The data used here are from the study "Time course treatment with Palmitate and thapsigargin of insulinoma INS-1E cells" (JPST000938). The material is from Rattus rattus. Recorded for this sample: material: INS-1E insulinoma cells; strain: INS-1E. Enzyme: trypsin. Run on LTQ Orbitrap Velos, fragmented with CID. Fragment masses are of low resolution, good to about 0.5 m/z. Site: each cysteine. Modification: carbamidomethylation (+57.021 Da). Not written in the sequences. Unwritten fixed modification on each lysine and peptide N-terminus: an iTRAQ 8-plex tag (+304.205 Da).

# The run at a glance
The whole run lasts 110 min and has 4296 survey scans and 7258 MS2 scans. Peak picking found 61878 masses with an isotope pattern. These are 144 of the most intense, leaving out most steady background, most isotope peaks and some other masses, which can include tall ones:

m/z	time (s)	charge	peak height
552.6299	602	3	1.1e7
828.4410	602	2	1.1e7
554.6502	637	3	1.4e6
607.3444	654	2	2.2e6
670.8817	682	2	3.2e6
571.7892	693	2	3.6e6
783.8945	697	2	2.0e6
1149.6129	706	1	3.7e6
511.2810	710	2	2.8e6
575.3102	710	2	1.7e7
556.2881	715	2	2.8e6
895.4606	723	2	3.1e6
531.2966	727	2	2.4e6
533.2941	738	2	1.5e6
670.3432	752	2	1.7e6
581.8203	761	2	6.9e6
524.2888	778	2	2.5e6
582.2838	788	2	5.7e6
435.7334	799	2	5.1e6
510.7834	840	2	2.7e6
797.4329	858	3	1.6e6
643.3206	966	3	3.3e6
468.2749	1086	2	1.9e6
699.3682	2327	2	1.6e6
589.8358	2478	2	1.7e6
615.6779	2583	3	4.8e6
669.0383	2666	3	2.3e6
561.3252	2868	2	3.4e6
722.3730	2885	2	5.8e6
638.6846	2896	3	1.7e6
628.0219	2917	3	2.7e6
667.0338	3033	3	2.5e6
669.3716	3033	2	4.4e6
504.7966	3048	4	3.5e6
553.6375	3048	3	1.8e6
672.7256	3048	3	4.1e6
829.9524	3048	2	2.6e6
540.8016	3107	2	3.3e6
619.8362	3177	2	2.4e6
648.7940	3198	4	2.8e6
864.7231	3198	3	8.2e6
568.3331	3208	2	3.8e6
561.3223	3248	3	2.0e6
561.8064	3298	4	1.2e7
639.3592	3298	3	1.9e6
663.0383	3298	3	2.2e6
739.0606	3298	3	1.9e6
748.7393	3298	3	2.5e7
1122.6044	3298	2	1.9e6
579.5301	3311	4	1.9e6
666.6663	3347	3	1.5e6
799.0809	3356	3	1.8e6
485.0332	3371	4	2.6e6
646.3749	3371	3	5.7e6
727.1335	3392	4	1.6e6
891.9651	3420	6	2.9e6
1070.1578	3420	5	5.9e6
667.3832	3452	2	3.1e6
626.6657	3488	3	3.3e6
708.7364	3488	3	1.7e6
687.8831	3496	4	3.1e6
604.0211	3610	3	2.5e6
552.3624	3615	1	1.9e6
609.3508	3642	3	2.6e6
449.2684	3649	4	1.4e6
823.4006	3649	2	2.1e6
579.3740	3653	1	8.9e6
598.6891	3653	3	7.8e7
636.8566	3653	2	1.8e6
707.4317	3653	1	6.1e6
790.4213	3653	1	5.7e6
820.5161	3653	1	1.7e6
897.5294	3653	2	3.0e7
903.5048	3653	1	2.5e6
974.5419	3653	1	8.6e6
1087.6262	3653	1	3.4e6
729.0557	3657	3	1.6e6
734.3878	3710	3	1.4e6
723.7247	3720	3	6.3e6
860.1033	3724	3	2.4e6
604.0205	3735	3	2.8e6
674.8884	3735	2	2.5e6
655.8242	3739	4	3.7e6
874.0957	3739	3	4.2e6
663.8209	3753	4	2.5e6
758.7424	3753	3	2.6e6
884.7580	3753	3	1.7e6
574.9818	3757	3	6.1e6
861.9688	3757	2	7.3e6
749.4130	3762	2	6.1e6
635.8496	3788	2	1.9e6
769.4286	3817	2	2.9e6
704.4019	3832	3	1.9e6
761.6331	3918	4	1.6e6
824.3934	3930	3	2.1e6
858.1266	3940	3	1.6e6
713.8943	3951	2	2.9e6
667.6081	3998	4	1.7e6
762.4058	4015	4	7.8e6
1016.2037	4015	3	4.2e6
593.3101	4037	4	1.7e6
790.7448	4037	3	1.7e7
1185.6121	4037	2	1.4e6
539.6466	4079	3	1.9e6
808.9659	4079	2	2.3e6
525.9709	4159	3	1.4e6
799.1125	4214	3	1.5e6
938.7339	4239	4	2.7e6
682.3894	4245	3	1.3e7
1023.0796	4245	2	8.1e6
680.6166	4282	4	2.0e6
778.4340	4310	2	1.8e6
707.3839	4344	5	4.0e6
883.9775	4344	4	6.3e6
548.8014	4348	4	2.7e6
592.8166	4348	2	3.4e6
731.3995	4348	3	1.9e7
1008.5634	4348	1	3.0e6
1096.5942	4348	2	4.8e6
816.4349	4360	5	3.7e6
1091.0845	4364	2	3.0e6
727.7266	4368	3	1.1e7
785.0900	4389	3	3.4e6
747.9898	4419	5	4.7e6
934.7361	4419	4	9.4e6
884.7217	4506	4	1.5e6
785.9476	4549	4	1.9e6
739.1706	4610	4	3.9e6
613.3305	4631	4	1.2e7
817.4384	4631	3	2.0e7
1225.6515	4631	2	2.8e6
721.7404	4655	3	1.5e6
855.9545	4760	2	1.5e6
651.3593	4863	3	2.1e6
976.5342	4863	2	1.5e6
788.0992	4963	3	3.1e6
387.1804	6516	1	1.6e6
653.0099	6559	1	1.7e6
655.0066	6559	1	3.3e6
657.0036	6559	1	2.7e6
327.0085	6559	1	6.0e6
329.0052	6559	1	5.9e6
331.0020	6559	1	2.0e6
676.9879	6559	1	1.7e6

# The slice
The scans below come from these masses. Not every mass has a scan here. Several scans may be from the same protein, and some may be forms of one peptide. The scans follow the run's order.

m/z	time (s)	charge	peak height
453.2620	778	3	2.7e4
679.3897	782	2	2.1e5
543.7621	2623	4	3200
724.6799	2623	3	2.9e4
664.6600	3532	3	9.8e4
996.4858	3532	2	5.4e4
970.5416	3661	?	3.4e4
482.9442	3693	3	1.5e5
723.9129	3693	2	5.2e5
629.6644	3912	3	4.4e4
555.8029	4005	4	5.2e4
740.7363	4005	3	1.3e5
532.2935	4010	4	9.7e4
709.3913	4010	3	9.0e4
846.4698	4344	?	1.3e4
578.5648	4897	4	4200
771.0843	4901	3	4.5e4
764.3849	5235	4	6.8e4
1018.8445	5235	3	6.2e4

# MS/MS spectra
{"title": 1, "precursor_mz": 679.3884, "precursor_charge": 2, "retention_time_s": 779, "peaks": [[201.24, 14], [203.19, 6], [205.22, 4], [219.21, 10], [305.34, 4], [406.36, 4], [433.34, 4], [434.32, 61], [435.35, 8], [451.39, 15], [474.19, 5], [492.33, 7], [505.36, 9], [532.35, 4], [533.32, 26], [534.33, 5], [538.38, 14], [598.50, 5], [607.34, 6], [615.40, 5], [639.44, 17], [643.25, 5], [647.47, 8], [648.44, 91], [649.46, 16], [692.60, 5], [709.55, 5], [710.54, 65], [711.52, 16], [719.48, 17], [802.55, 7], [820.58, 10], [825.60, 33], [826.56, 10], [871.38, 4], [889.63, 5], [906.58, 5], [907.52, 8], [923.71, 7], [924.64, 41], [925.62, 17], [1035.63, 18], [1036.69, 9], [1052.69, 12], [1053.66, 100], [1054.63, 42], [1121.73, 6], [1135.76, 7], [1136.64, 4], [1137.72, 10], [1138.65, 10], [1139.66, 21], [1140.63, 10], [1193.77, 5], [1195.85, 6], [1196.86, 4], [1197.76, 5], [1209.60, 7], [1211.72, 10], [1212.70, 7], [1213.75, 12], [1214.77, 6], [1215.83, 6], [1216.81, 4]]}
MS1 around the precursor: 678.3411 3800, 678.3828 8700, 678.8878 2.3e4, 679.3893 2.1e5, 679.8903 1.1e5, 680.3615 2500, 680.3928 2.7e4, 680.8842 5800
Matched peaks: 451.39 y1, 538.38 y2, 639.44 y3, 710.54 y4, 825.60 y5, 924.64 y6, 434.32 b1, 533.32 b2, 648.44 b3, 719.48 b4, 820.58 b5, 907.52 b6, 433.34 y1-H2O, 692.60 y4-H2O, 906.58 y6-H2O, 802.55 b5-H2O, 889.63 b6-H2O, 406.36 a1, 505.36 a2, 435.35 b1 iso1, 534.33 b2 iso1, 649.46 b3 iso1, 711.52 y4 iso1, 826.56 y5 iso1, 925.62 y6 iso1
Peptide call: EVDATSK (confident, 99%)

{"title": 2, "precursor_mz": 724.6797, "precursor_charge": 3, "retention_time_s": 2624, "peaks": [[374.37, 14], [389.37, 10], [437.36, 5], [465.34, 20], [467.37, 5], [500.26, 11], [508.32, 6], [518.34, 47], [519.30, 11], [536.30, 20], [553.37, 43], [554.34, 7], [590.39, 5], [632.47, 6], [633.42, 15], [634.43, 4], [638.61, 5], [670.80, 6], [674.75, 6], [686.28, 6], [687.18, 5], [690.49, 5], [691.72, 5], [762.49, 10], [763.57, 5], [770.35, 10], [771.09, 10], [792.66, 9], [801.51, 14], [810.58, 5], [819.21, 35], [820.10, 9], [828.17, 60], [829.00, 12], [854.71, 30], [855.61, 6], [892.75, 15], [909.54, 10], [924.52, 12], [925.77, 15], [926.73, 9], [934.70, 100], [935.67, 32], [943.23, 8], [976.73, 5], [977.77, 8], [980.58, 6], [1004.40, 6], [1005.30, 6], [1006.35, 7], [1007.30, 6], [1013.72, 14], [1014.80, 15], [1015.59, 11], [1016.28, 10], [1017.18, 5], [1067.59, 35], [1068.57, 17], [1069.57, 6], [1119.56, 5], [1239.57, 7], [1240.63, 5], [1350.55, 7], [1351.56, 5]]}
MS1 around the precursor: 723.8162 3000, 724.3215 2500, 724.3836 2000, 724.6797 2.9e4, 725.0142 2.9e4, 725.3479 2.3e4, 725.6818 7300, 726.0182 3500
Matched peaks: 389.37 y3, 518.34 y4, 762.49 y6, 909.54 y7, 980.58 y8, 1067.59 y9, 1239.57 y11, 819.21 y15++, 854.71 y16++, 465.34 b1, 536.30 b2, 690.49 b4, 467.37 b6++, 553.37 b8++, 632.47 b10++, 828.17 b13++, 892.75 b14++, 943.23 b15++, 500.26 y4-H2O, 437.36 a1, 508.32 a2, 633.42 y5 or b3, 770.35 y14++ or b12++, 519.30 y4 iso1, 763.57 y6 iso1, 1068.57 y9 iso1, 1240.63 y11 iso1
Peptide call: CAPGSRGDSAFEDETLR (confident, 99%)

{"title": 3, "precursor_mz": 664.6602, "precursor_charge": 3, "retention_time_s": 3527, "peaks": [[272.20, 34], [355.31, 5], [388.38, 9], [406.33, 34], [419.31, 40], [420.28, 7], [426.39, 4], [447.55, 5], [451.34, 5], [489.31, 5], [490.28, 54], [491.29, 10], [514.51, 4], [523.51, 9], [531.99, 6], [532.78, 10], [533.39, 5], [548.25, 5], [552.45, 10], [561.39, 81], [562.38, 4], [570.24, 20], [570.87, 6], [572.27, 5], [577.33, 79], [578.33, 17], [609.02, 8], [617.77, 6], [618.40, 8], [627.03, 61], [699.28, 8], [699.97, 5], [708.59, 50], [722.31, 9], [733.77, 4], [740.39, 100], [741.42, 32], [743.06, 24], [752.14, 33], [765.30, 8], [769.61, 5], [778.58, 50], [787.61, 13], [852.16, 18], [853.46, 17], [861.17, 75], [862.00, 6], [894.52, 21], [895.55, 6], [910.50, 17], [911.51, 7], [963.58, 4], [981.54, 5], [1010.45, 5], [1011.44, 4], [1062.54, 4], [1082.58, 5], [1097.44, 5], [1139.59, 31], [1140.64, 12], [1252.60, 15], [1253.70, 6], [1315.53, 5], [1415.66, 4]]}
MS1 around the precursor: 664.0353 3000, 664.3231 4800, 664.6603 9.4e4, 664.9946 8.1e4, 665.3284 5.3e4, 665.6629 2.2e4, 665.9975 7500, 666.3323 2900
Matched peaks: 272.20 y2, 419.31 y3, 490.28 y4, 577.33 y5, 740.39 y6, 853.46 y7, 910.50 y8, 406.33 b1, 618.40 b3, 765.30 b4, 894.52 b5, 981.54 b6, 1082.58 b7, 1139.59 b8, 570.24 b8++, 1252.60 b9, 627.03 b9++, 1415.66 b10, 708.59 b10++, 752.14 b11++, 787.61 b12++, 861.17 b13++, 722.31 y6-H2O, 963.58 b6-H2O, 532.78 b7-H2O++, 561.39 b8-H2O++, 617.77 b9-H2O++, 743.06 b11-H2O++, 778.58 b12-H2O++, 852.16 b13-H2O++, 420.28 y3 iso1, 491.29 y4 iso1, 578.33 y5 iso1, 741.42 y6 iso1, 895.55 b5 iso1, 911.51 y8 iso1, 1140.64 b8 iso1, 1253.70 b9 iso1
Peptide call: TPDFESTGLYSAM[Oxidation]PR (confident, 99%)

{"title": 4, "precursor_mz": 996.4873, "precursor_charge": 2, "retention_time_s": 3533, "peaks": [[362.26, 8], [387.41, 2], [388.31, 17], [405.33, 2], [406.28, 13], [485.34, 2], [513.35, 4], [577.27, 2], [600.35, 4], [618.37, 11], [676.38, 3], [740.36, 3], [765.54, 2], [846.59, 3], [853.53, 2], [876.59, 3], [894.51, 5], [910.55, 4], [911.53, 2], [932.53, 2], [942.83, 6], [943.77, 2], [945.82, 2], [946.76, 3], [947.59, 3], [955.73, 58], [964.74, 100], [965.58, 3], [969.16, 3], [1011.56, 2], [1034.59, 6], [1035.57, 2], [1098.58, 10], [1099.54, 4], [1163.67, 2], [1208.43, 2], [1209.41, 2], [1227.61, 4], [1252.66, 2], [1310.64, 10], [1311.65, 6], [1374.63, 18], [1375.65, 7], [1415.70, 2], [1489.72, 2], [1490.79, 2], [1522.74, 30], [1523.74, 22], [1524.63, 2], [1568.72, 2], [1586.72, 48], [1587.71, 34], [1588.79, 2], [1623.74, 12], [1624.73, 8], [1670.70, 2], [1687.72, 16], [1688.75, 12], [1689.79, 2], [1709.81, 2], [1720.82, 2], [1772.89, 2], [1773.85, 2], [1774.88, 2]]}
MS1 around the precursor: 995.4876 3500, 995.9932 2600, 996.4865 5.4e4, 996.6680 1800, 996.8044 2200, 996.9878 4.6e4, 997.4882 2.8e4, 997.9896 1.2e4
Same neutral mass as scan 3, in a different charge state and at about the same time. The peaks in common include that scan's b3, b5, b9, b10, y5, y6, y7 and y8.
Matched peaks: 577.27 y5, 740.36 y6, 853.53 y7, 910.55 y8, 1098.58 y10, 1227.61 y11, 1374.63 y12, 1586.72 y14, 406.28 b1, 618.37 b3, 894.51 b5, 1252.66 b9, 1415.70 b10, 1720.82 b13, 1568.72 y14-H2O, 485.34 b2-H2O, 600.35 b3-H2O, 876.59 b5-H2O, 911.53 y8 iso1, 1099.54 y10 iso1, 1375.65 y12 iso1, 1587.71 y14 iso1
Peptide call: TPDFESTGLYSAM[Oxidation]PR (confident, 99%)

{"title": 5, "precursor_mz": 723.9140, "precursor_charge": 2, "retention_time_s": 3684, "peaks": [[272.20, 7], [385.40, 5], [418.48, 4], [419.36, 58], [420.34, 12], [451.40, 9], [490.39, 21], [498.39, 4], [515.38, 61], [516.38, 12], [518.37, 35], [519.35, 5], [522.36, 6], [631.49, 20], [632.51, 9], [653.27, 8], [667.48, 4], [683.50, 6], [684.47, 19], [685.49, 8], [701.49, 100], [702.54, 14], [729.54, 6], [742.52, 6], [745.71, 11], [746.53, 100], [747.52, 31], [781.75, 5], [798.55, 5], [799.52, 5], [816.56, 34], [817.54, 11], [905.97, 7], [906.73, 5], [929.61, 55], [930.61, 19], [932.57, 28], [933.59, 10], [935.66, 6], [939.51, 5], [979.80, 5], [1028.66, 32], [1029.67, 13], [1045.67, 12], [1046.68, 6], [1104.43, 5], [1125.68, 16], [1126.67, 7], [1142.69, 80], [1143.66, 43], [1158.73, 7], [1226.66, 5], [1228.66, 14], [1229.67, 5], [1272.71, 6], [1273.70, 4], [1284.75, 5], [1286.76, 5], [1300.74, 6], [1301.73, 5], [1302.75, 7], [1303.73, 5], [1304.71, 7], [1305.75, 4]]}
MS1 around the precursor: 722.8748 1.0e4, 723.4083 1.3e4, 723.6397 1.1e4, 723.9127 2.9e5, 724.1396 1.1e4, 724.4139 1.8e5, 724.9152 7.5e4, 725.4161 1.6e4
Matched peaks: 515.38 y4, 701.49 y6, 816.56 y7, 929.61 y8, 1028.66 y9, 419.36 b1, 518.37 b2, 631.49 b3, 746.53 b4, 932.57 b6, 1045.67 b7, 1158.73 b8, 1272.71 b9, 272.20 y2-NH3, 385.40 y3-NH3, 498.39 y4-NH3, 683.50 y6-H2O, 684.47 y6-NH3, 798.55 y7-H2O, 729.54 b4-NH3, 490.39 a2, 420.34 b1 iso1, 516.38 y4 iso1, 519.35 b2 iso1, 632.51 b3 iso1, 685.49 y6-NH3 iso1, 702.54 y6 iso1, 747.52 b4 iso1, 817.54 y7 iso1, 930.61 y8 iso1, 933.59 b6 iso1, 1029.67 y9 iso1, 1046.68 b7 iso1, 1273.70 b9 iso1
Peptide call: NVLDGELLNR (confident, 99%)

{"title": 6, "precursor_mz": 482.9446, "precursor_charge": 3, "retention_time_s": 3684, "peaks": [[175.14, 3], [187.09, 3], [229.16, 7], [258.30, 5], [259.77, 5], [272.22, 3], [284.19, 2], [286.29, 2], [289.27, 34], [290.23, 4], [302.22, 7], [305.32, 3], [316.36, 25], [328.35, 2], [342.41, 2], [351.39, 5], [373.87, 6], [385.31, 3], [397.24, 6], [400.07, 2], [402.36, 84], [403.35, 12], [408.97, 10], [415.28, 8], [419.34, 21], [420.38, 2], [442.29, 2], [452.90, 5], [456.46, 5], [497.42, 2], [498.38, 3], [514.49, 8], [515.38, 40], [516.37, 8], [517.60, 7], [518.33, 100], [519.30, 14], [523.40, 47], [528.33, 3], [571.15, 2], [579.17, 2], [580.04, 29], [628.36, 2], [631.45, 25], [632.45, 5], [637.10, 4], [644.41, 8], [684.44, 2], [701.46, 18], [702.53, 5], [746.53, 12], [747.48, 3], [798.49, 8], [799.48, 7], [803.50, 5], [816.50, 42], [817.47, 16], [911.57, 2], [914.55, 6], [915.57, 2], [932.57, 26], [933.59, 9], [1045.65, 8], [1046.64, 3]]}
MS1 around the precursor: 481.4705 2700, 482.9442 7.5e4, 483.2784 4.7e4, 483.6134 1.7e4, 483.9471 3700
The same neutral mass as scan 5, in a different charge state and at about the same time. Shared peaks include scan 5's b2, b3, b4, b6, b7, y4, y6 and y7.
Matched peaks: 175.14 y1, 289.27 y2, 402.36 y3, 515.38 y4, 258.30 y4++, 644.41 y5, 701.46 y6, 351.39 y6++, 816.50 y7, 408.97 y7++, 419.34 b1, 518.33 b2, 631.45 b3, 316.36 b3++, 746.53 b4, 803.50 b5, 932.57 b6, 1045.65 b7, 523.40 b7++, 580.04 b8++, 637.10 b9++, 272.22 y2-NH3, 385.31 y3-NH3, 497.42 y4-H2O, 498.38 y4-NH3, 684.44 y6-NH3, 798.49 y7-H2O, 914.55 b6-H2O, 403.35 y3 iso1, 420.38 b1 iso1, 516.37 y4 iso1, 519.30 b2 iso1, 632.45 b3 iso1, 702.53 y6 iso1, 747.48 b4 iso1, 817.47 y7 iso1, 933.59 b6 iso1, 1046.64 b7 iso1
Peptide call: NVLDGELLNR (confident, 99%)

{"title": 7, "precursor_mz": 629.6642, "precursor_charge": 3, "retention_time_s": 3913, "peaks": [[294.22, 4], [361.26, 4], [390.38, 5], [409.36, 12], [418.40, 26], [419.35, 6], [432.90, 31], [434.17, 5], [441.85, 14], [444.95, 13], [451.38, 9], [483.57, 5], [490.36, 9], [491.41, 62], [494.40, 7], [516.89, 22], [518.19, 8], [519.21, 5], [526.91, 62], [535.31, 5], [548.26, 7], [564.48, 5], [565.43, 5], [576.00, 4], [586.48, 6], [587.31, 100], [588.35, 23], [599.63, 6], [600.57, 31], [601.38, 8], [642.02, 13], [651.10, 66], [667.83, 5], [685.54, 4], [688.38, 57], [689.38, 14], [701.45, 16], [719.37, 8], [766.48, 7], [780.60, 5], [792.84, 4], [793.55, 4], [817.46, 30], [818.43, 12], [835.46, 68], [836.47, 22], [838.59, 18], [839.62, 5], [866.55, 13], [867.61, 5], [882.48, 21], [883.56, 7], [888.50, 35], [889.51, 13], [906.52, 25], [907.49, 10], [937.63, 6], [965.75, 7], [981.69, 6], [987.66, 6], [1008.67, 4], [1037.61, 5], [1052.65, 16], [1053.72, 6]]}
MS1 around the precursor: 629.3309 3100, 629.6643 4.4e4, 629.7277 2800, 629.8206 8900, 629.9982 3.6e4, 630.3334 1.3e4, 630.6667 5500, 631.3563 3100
Matched peaks: 361.26 y3, 490.36 y4, 587.31 y5, 294.22 y5++, 688.38 y6, 835.46 y7, 906.52 y8, 719.37 b4, 882.48 b5, 441.85 b5++, 981.69 b6, 1052.65 b7, 526.91 b7++, 600.57 b8++, 651.10 b9++, 409.36 y7-H2O++, 444.95 y8-H2O++, 701.45 b4-H2O, 642.02 b9-H2O++, 390.38 a1, 491.41 a2, 418.40 b1 or y7++, 588.35 y5 iso1, 689.38 y6 iso1, 836.47 y7 iso1, 883.56 b5 iso1, 907.49 y8 iso1, 1053.72 b7 iso1
Peptide call: ITP[Oxidation]SYVAFTPEGER (likely, 65%) or none of these (unlikely, 35%)

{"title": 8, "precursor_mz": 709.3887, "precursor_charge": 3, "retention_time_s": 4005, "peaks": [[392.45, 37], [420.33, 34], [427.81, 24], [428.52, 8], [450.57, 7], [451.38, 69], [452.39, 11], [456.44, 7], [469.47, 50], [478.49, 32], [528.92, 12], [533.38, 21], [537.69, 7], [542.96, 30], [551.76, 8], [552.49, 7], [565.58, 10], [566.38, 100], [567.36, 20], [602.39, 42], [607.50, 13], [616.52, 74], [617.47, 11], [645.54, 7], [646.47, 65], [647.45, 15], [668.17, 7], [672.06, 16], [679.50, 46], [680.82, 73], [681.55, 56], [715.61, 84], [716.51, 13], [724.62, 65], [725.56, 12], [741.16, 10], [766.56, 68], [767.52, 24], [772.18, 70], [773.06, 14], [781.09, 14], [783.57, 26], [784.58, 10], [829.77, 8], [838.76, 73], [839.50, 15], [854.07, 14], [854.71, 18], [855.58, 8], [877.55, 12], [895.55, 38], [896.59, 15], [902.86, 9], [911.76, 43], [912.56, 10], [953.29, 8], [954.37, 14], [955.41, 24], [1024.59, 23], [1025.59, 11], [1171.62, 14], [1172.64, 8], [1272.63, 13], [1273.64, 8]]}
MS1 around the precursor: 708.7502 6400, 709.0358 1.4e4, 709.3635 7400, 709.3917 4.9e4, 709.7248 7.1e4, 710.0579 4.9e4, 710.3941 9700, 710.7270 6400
Matched peaks: 451.38 y1, 566.38 y2, 679.50 y3, 766.56 y4, 895.55 y5, 1024.59 y6, 1171.62 y7, 1272.63 y8, 741.16 y10++, 854.07 y12++, 420.33 b1, 533.38 b2, 646.47 b3, 783.57 b4, 427.81 b5++, 478.49 b6++, 551.76 b7++, 616.52 b8++, 680.82 b9++, 724.62 b10++, 781.09 b11++, 838.76 b12++, 877.55 y5-H2O, 469.47 b6-H2O++, 542.96 b7-H2O++, 607.50 b8-H2O++, 672.06 b9-H2O++, 715.61 b10-H2O++, 772.18 b11-H2O++, 392.45 b4++ or a1, 452.39 y1 iso1, 567.36 y2 iso1, 647.45 b3 iso1, 767.52 y4 iso1, 784.58 b4 iso1, 896.59 y5 iso1, 1025.59 y6 iso1, 1172.64 y7 iso1, 1273.64 y8 iso1
Peptide call: DILHATFEESLDK (confident, 99%)

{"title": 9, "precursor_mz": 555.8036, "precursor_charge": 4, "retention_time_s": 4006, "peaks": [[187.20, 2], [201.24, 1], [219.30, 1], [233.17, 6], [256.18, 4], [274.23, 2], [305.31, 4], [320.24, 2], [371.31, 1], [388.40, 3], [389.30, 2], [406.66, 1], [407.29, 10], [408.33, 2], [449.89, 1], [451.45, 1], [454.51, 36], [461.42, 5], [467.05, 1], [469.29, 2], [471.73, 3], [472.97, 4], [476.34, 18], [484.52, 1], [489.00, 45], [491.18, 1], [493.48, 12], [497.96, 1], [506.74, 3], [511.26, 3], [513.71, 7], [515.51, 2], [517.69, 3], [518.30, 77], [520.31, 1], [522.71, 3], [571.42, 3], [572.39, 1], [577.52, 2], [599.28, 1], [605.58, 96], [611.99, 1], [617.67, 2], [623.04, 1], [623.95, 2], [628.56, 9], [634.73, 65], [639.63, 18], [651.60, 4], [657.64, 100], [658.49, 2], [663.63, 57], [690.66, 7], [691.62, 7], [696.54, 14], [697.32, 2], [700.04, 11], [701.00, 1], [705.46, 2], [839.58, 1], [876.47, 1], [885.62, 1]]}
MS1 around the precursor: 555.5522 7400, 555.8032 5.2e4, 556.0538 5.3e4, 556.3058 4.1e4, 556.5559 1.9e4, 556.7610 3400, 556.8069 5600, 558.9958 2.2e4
Matched peaks: 233.17 y2, 407.29 y4, 663.63 b12+++, 696.54 b13+++, 628.56 b11-H2O+++, 605.58 b10+++ or y13+++, 634.73 b8++ or b11+++, 408.33 y4 iso1
Peptide call: TFRDISEDLKSSVD (confident, 99%)

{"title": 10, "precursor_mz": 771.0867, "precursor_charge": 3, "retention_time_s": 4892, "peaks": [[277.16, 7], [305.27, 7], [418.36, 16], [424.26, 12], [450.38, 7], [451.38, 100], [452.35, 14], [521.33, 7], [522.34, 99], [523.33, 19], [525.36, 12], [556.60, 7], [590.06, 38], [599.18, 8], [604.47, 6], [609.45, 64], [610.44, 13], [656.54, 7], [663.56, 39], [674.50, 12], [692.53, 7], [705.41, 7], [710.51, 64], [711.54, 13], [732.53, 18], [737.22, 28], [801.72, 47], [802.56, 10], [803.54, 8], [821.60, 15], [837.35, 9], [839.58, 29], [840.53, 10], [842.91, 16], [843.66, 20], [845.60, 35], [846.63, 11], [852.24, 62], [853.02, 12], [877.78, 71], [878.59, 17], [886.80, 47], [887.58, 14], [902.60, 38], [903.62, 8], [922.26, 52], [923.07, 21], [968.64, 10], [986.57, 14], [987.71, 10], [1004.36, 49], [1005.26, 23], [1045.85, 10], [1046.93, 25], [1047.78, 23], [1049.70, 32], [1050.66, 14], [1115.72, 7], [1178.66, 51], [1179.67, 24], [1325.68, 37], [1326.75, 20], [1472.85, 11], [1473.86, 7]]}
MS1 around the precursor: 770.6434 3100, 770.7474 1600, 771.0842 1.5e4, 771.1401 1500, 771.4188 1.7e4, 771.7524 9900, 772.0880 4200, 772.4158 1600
Matched peaks: 451.38 y1, 522.34 y2, 609.45 y3, 305.27 y3++, 710.51 y4, 839.58 y5, 986.57 y6, 705.41 y9++, 418.36 b1, 604.47 b3, 732.53 b4, 845.60 b5, 902.60 b6, 1049.70 b7, 525.36 b7++, 1178.66 b8, 590.06 b8++, 1325.68 b9, 663.56 b9++, 1472.85 b10, 737.22 b10++, 801.72 b11++, 852.24 b12++, 692.53 y4-H2O, 821.60 y5-H2O, 968.64 y6-H2O, 1115.72 y7-H2O, 842.91 b12-H2O++, 886.80 b13-H2O++, 922.26 b14-H2O++, 452.35 y1 iso1, 523.33 y2 iso1, 610.44 y3 iso1, 711.54 y4 iso1, 840.53 y5 iso1, 846.63 b5 iso1, 903.62 b6 iso1, 987.71 y6 iso1, 1050.66 b7 iso1, 1179.67 b8 iso1, 1326.75 b9 iso1, 1473.86 b10 iso1
Peptide call: LGEQLGFEFFETSAK (confident, 99%)

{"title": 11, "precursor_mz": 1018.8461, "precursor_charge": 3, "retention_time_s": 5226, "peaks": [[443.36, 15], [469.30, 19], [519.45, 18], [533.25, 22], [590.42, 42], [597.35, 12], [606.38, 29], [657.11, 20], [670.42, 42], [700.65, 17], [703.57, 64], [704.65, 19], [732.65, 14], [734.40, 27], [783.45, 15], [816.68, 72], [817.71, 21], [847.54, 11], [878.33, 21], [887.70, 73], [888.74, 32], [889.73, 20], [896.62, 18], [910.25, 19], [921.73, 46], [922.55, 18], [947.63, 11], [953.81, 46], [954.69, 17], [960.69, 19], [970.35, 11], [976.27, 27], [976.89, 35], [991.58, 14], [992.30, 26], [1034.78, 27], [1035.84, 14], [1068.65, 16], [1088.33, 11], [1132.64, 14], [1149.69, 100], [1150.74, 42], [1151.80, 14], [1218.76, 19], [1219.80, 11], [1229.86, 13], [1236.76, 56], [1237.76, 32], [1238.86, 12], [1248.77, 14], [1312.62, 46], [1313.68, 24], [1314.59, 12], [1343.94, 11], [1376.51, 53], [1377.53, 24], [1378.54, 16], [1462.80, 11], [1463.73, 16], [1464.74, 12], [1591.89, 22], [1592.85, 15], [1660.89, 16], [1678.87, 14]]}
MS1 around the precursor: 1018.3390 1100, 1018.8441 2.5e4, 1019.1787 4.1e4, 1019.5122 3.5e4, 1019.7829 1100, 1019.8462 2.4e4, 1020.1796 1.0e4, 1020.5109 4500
Matched peaks: 597.35 y4, 734.40 y5, 847.54 y6, 1132.64 y9, 1463.73 y12, 732.65 y12++, 910.25 y15++, 953.81 y16++, 519.45 b2, 590.42 b3, 703.57 b4, 816.68 b5, 887.70 b6, 1034.78 b7, 1149.69 b8, 1236.76 b9, 1462.80 b11, 1591.89 b12, 1678.87 b13, 1229.86 b20++, 1218.76 b9-H2O, 1660.89 b13-H2O, 1376.51 b22++ or y11, 704.65 b4 iso1, 817.71 b5 iso1, 1035.84 b7 iso1, 1150.74 b8 iso1, 1219.80 b9-H2O iso1, 1237.76 b9 iso1, 1464.74 y12 iso1
Peptide call: TLALLAFDSPEESPFGDLLHM[Oxidation]M[Oxidation]QR (confident, 99%)

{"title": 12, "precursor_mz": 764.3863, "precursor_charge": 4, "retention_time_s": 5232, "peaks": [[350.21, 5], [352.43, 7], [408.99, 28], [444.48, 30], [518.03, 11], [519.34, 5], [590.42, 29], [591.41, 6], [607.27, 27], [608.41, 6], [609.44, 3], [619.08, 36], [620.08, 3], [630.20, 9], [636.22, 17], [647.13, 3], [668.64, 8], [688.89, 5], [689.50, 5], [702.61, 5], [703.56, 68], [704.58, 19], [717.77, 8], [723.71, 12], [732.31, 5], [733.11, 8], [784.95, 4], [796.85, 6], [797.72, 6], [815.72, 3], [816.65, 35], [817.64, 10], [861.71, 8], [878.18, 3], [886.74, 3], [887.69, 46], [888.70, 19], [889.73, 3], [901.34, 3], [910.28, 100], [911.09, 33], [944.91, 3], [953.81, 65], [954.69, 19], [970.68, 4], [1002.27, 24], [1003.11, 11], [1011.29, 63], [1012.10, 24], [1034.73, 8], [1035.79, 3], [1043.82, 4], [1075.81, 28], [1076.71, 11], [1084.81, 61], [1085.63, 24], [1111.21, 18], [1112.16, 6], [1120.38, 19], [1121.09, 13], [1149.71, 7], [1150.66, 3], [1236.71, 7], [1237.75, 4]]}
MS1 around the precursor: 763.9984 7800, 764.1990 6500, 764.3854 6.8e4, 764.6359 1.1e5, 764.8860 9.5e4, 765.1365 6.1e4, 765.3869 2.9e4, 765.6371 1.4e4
The same neutral mass as scan 11, at another charge and at about the same time. The peaks in common include that scan's b4, b5, b6, b7, b8, b9, y15++ and y16++.
Matched peaks: 688.89 y11++, 861.71 y14++, 910.28 y15++, 607.27 y15+++, 953.81 y16++, 636.22 y16+++, 1011.29 y17++, 1084.81 y18++, 1120.38 y19++, 519.34 b2, 590.42 b3, 703.56 b4, 816.65 b5, 408.99 b5++, 887.69 b6, 444.48 b6++, 1034.73 b7, 518.03 b7++, 1149.71 b8, 1236.71 b9, 619.08 b9++, 1111.21 y19-H2O++, 723.71 y18+++ or y12-H2O++, 591.41 b3 iso1, 704.58 b4 iso1, 817.64 b5 iso1, 1035.79 b7 iso1, 1150.66 b8 iso1, 1237.75 b9 iso1
Peptide call: TLALLAFDSPEESPFGDLLHM[Oxidation]M[Oxidation]QR (confident, 98%)

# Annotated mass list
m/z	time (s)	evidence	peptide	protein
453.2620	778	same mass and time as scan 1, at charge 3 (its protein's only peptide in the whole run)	EVDATSK	Cfdp1 (rests on one peptide)
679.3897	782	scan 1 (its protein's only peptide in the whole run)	EVDATSK	Cfdp1 (rests on one peptide)
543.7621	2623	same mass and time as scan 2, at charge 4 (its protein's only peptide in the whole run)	CAPGSRGDSAFEDETLR	Tulp3 (rests on one peptide)
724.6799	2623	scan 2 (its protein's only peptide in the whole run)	CAPGSRGDSAFEDETLR	Tulp3 (rests on one peptide)
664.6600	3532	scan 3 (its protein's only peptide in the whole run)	TPDFESTGLYSAM[Oxidation]PR	Gatm (rests on one peptide)
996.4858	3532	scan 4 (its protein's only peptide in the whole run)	TPDFESTGLYSAM[Oxidation]PR	Gatm (rests on one peptide)
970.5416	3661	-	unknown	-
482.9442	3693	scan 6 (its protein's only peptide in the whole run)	NVLDGELLNR	Cpsf1 (rests on one peptide)
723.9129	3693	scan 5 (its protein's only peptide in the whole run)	NVLDGELLNR	Cpsf1 (rests on one peptide)
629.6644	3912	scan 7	ITP[Oxidation]SYVAFTPEGER (uncertain)	Hspa5, if the peptide is right
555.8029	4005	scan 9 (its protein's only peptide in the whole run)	TFRDISEDLKSSVD	Tmem245 (rests on one peptide)
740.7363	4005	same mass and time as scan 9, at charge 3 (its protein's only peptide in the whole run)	TFRDISEDLKSSVD	Tmem245 (rests on one peptide)
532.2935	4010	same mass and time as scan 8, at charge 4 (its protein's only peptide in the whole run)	DILHATFEESLDK	Gtf3c1 (rests on one peptide)
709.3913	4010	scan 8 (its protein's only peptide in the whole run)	DILHATFEESLDK	Gtf3c1 (rests on one peptide)
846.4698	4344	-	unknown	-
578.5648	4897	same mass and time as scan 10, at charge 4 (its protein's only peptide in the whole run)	LGEQLGFEFFETSAK	Rab3c (rests on one peptide)
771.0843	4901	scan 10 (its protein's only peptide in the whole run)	LGEQLGFEFFETSAK	Rab3c (rests on one peptide)
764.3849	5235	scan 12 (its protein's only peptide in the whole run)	TLALLAFDSPEESPFGDLLHM[Oxidation]M[Oxidation]QR	Gid8 (rests on one peptide)
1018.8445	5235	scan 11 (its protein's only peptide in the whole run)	TLALLAFDSPEESPFGDLLHM[Oxidation]M[Oxidation]QR	Gid8 (rests on one peptide)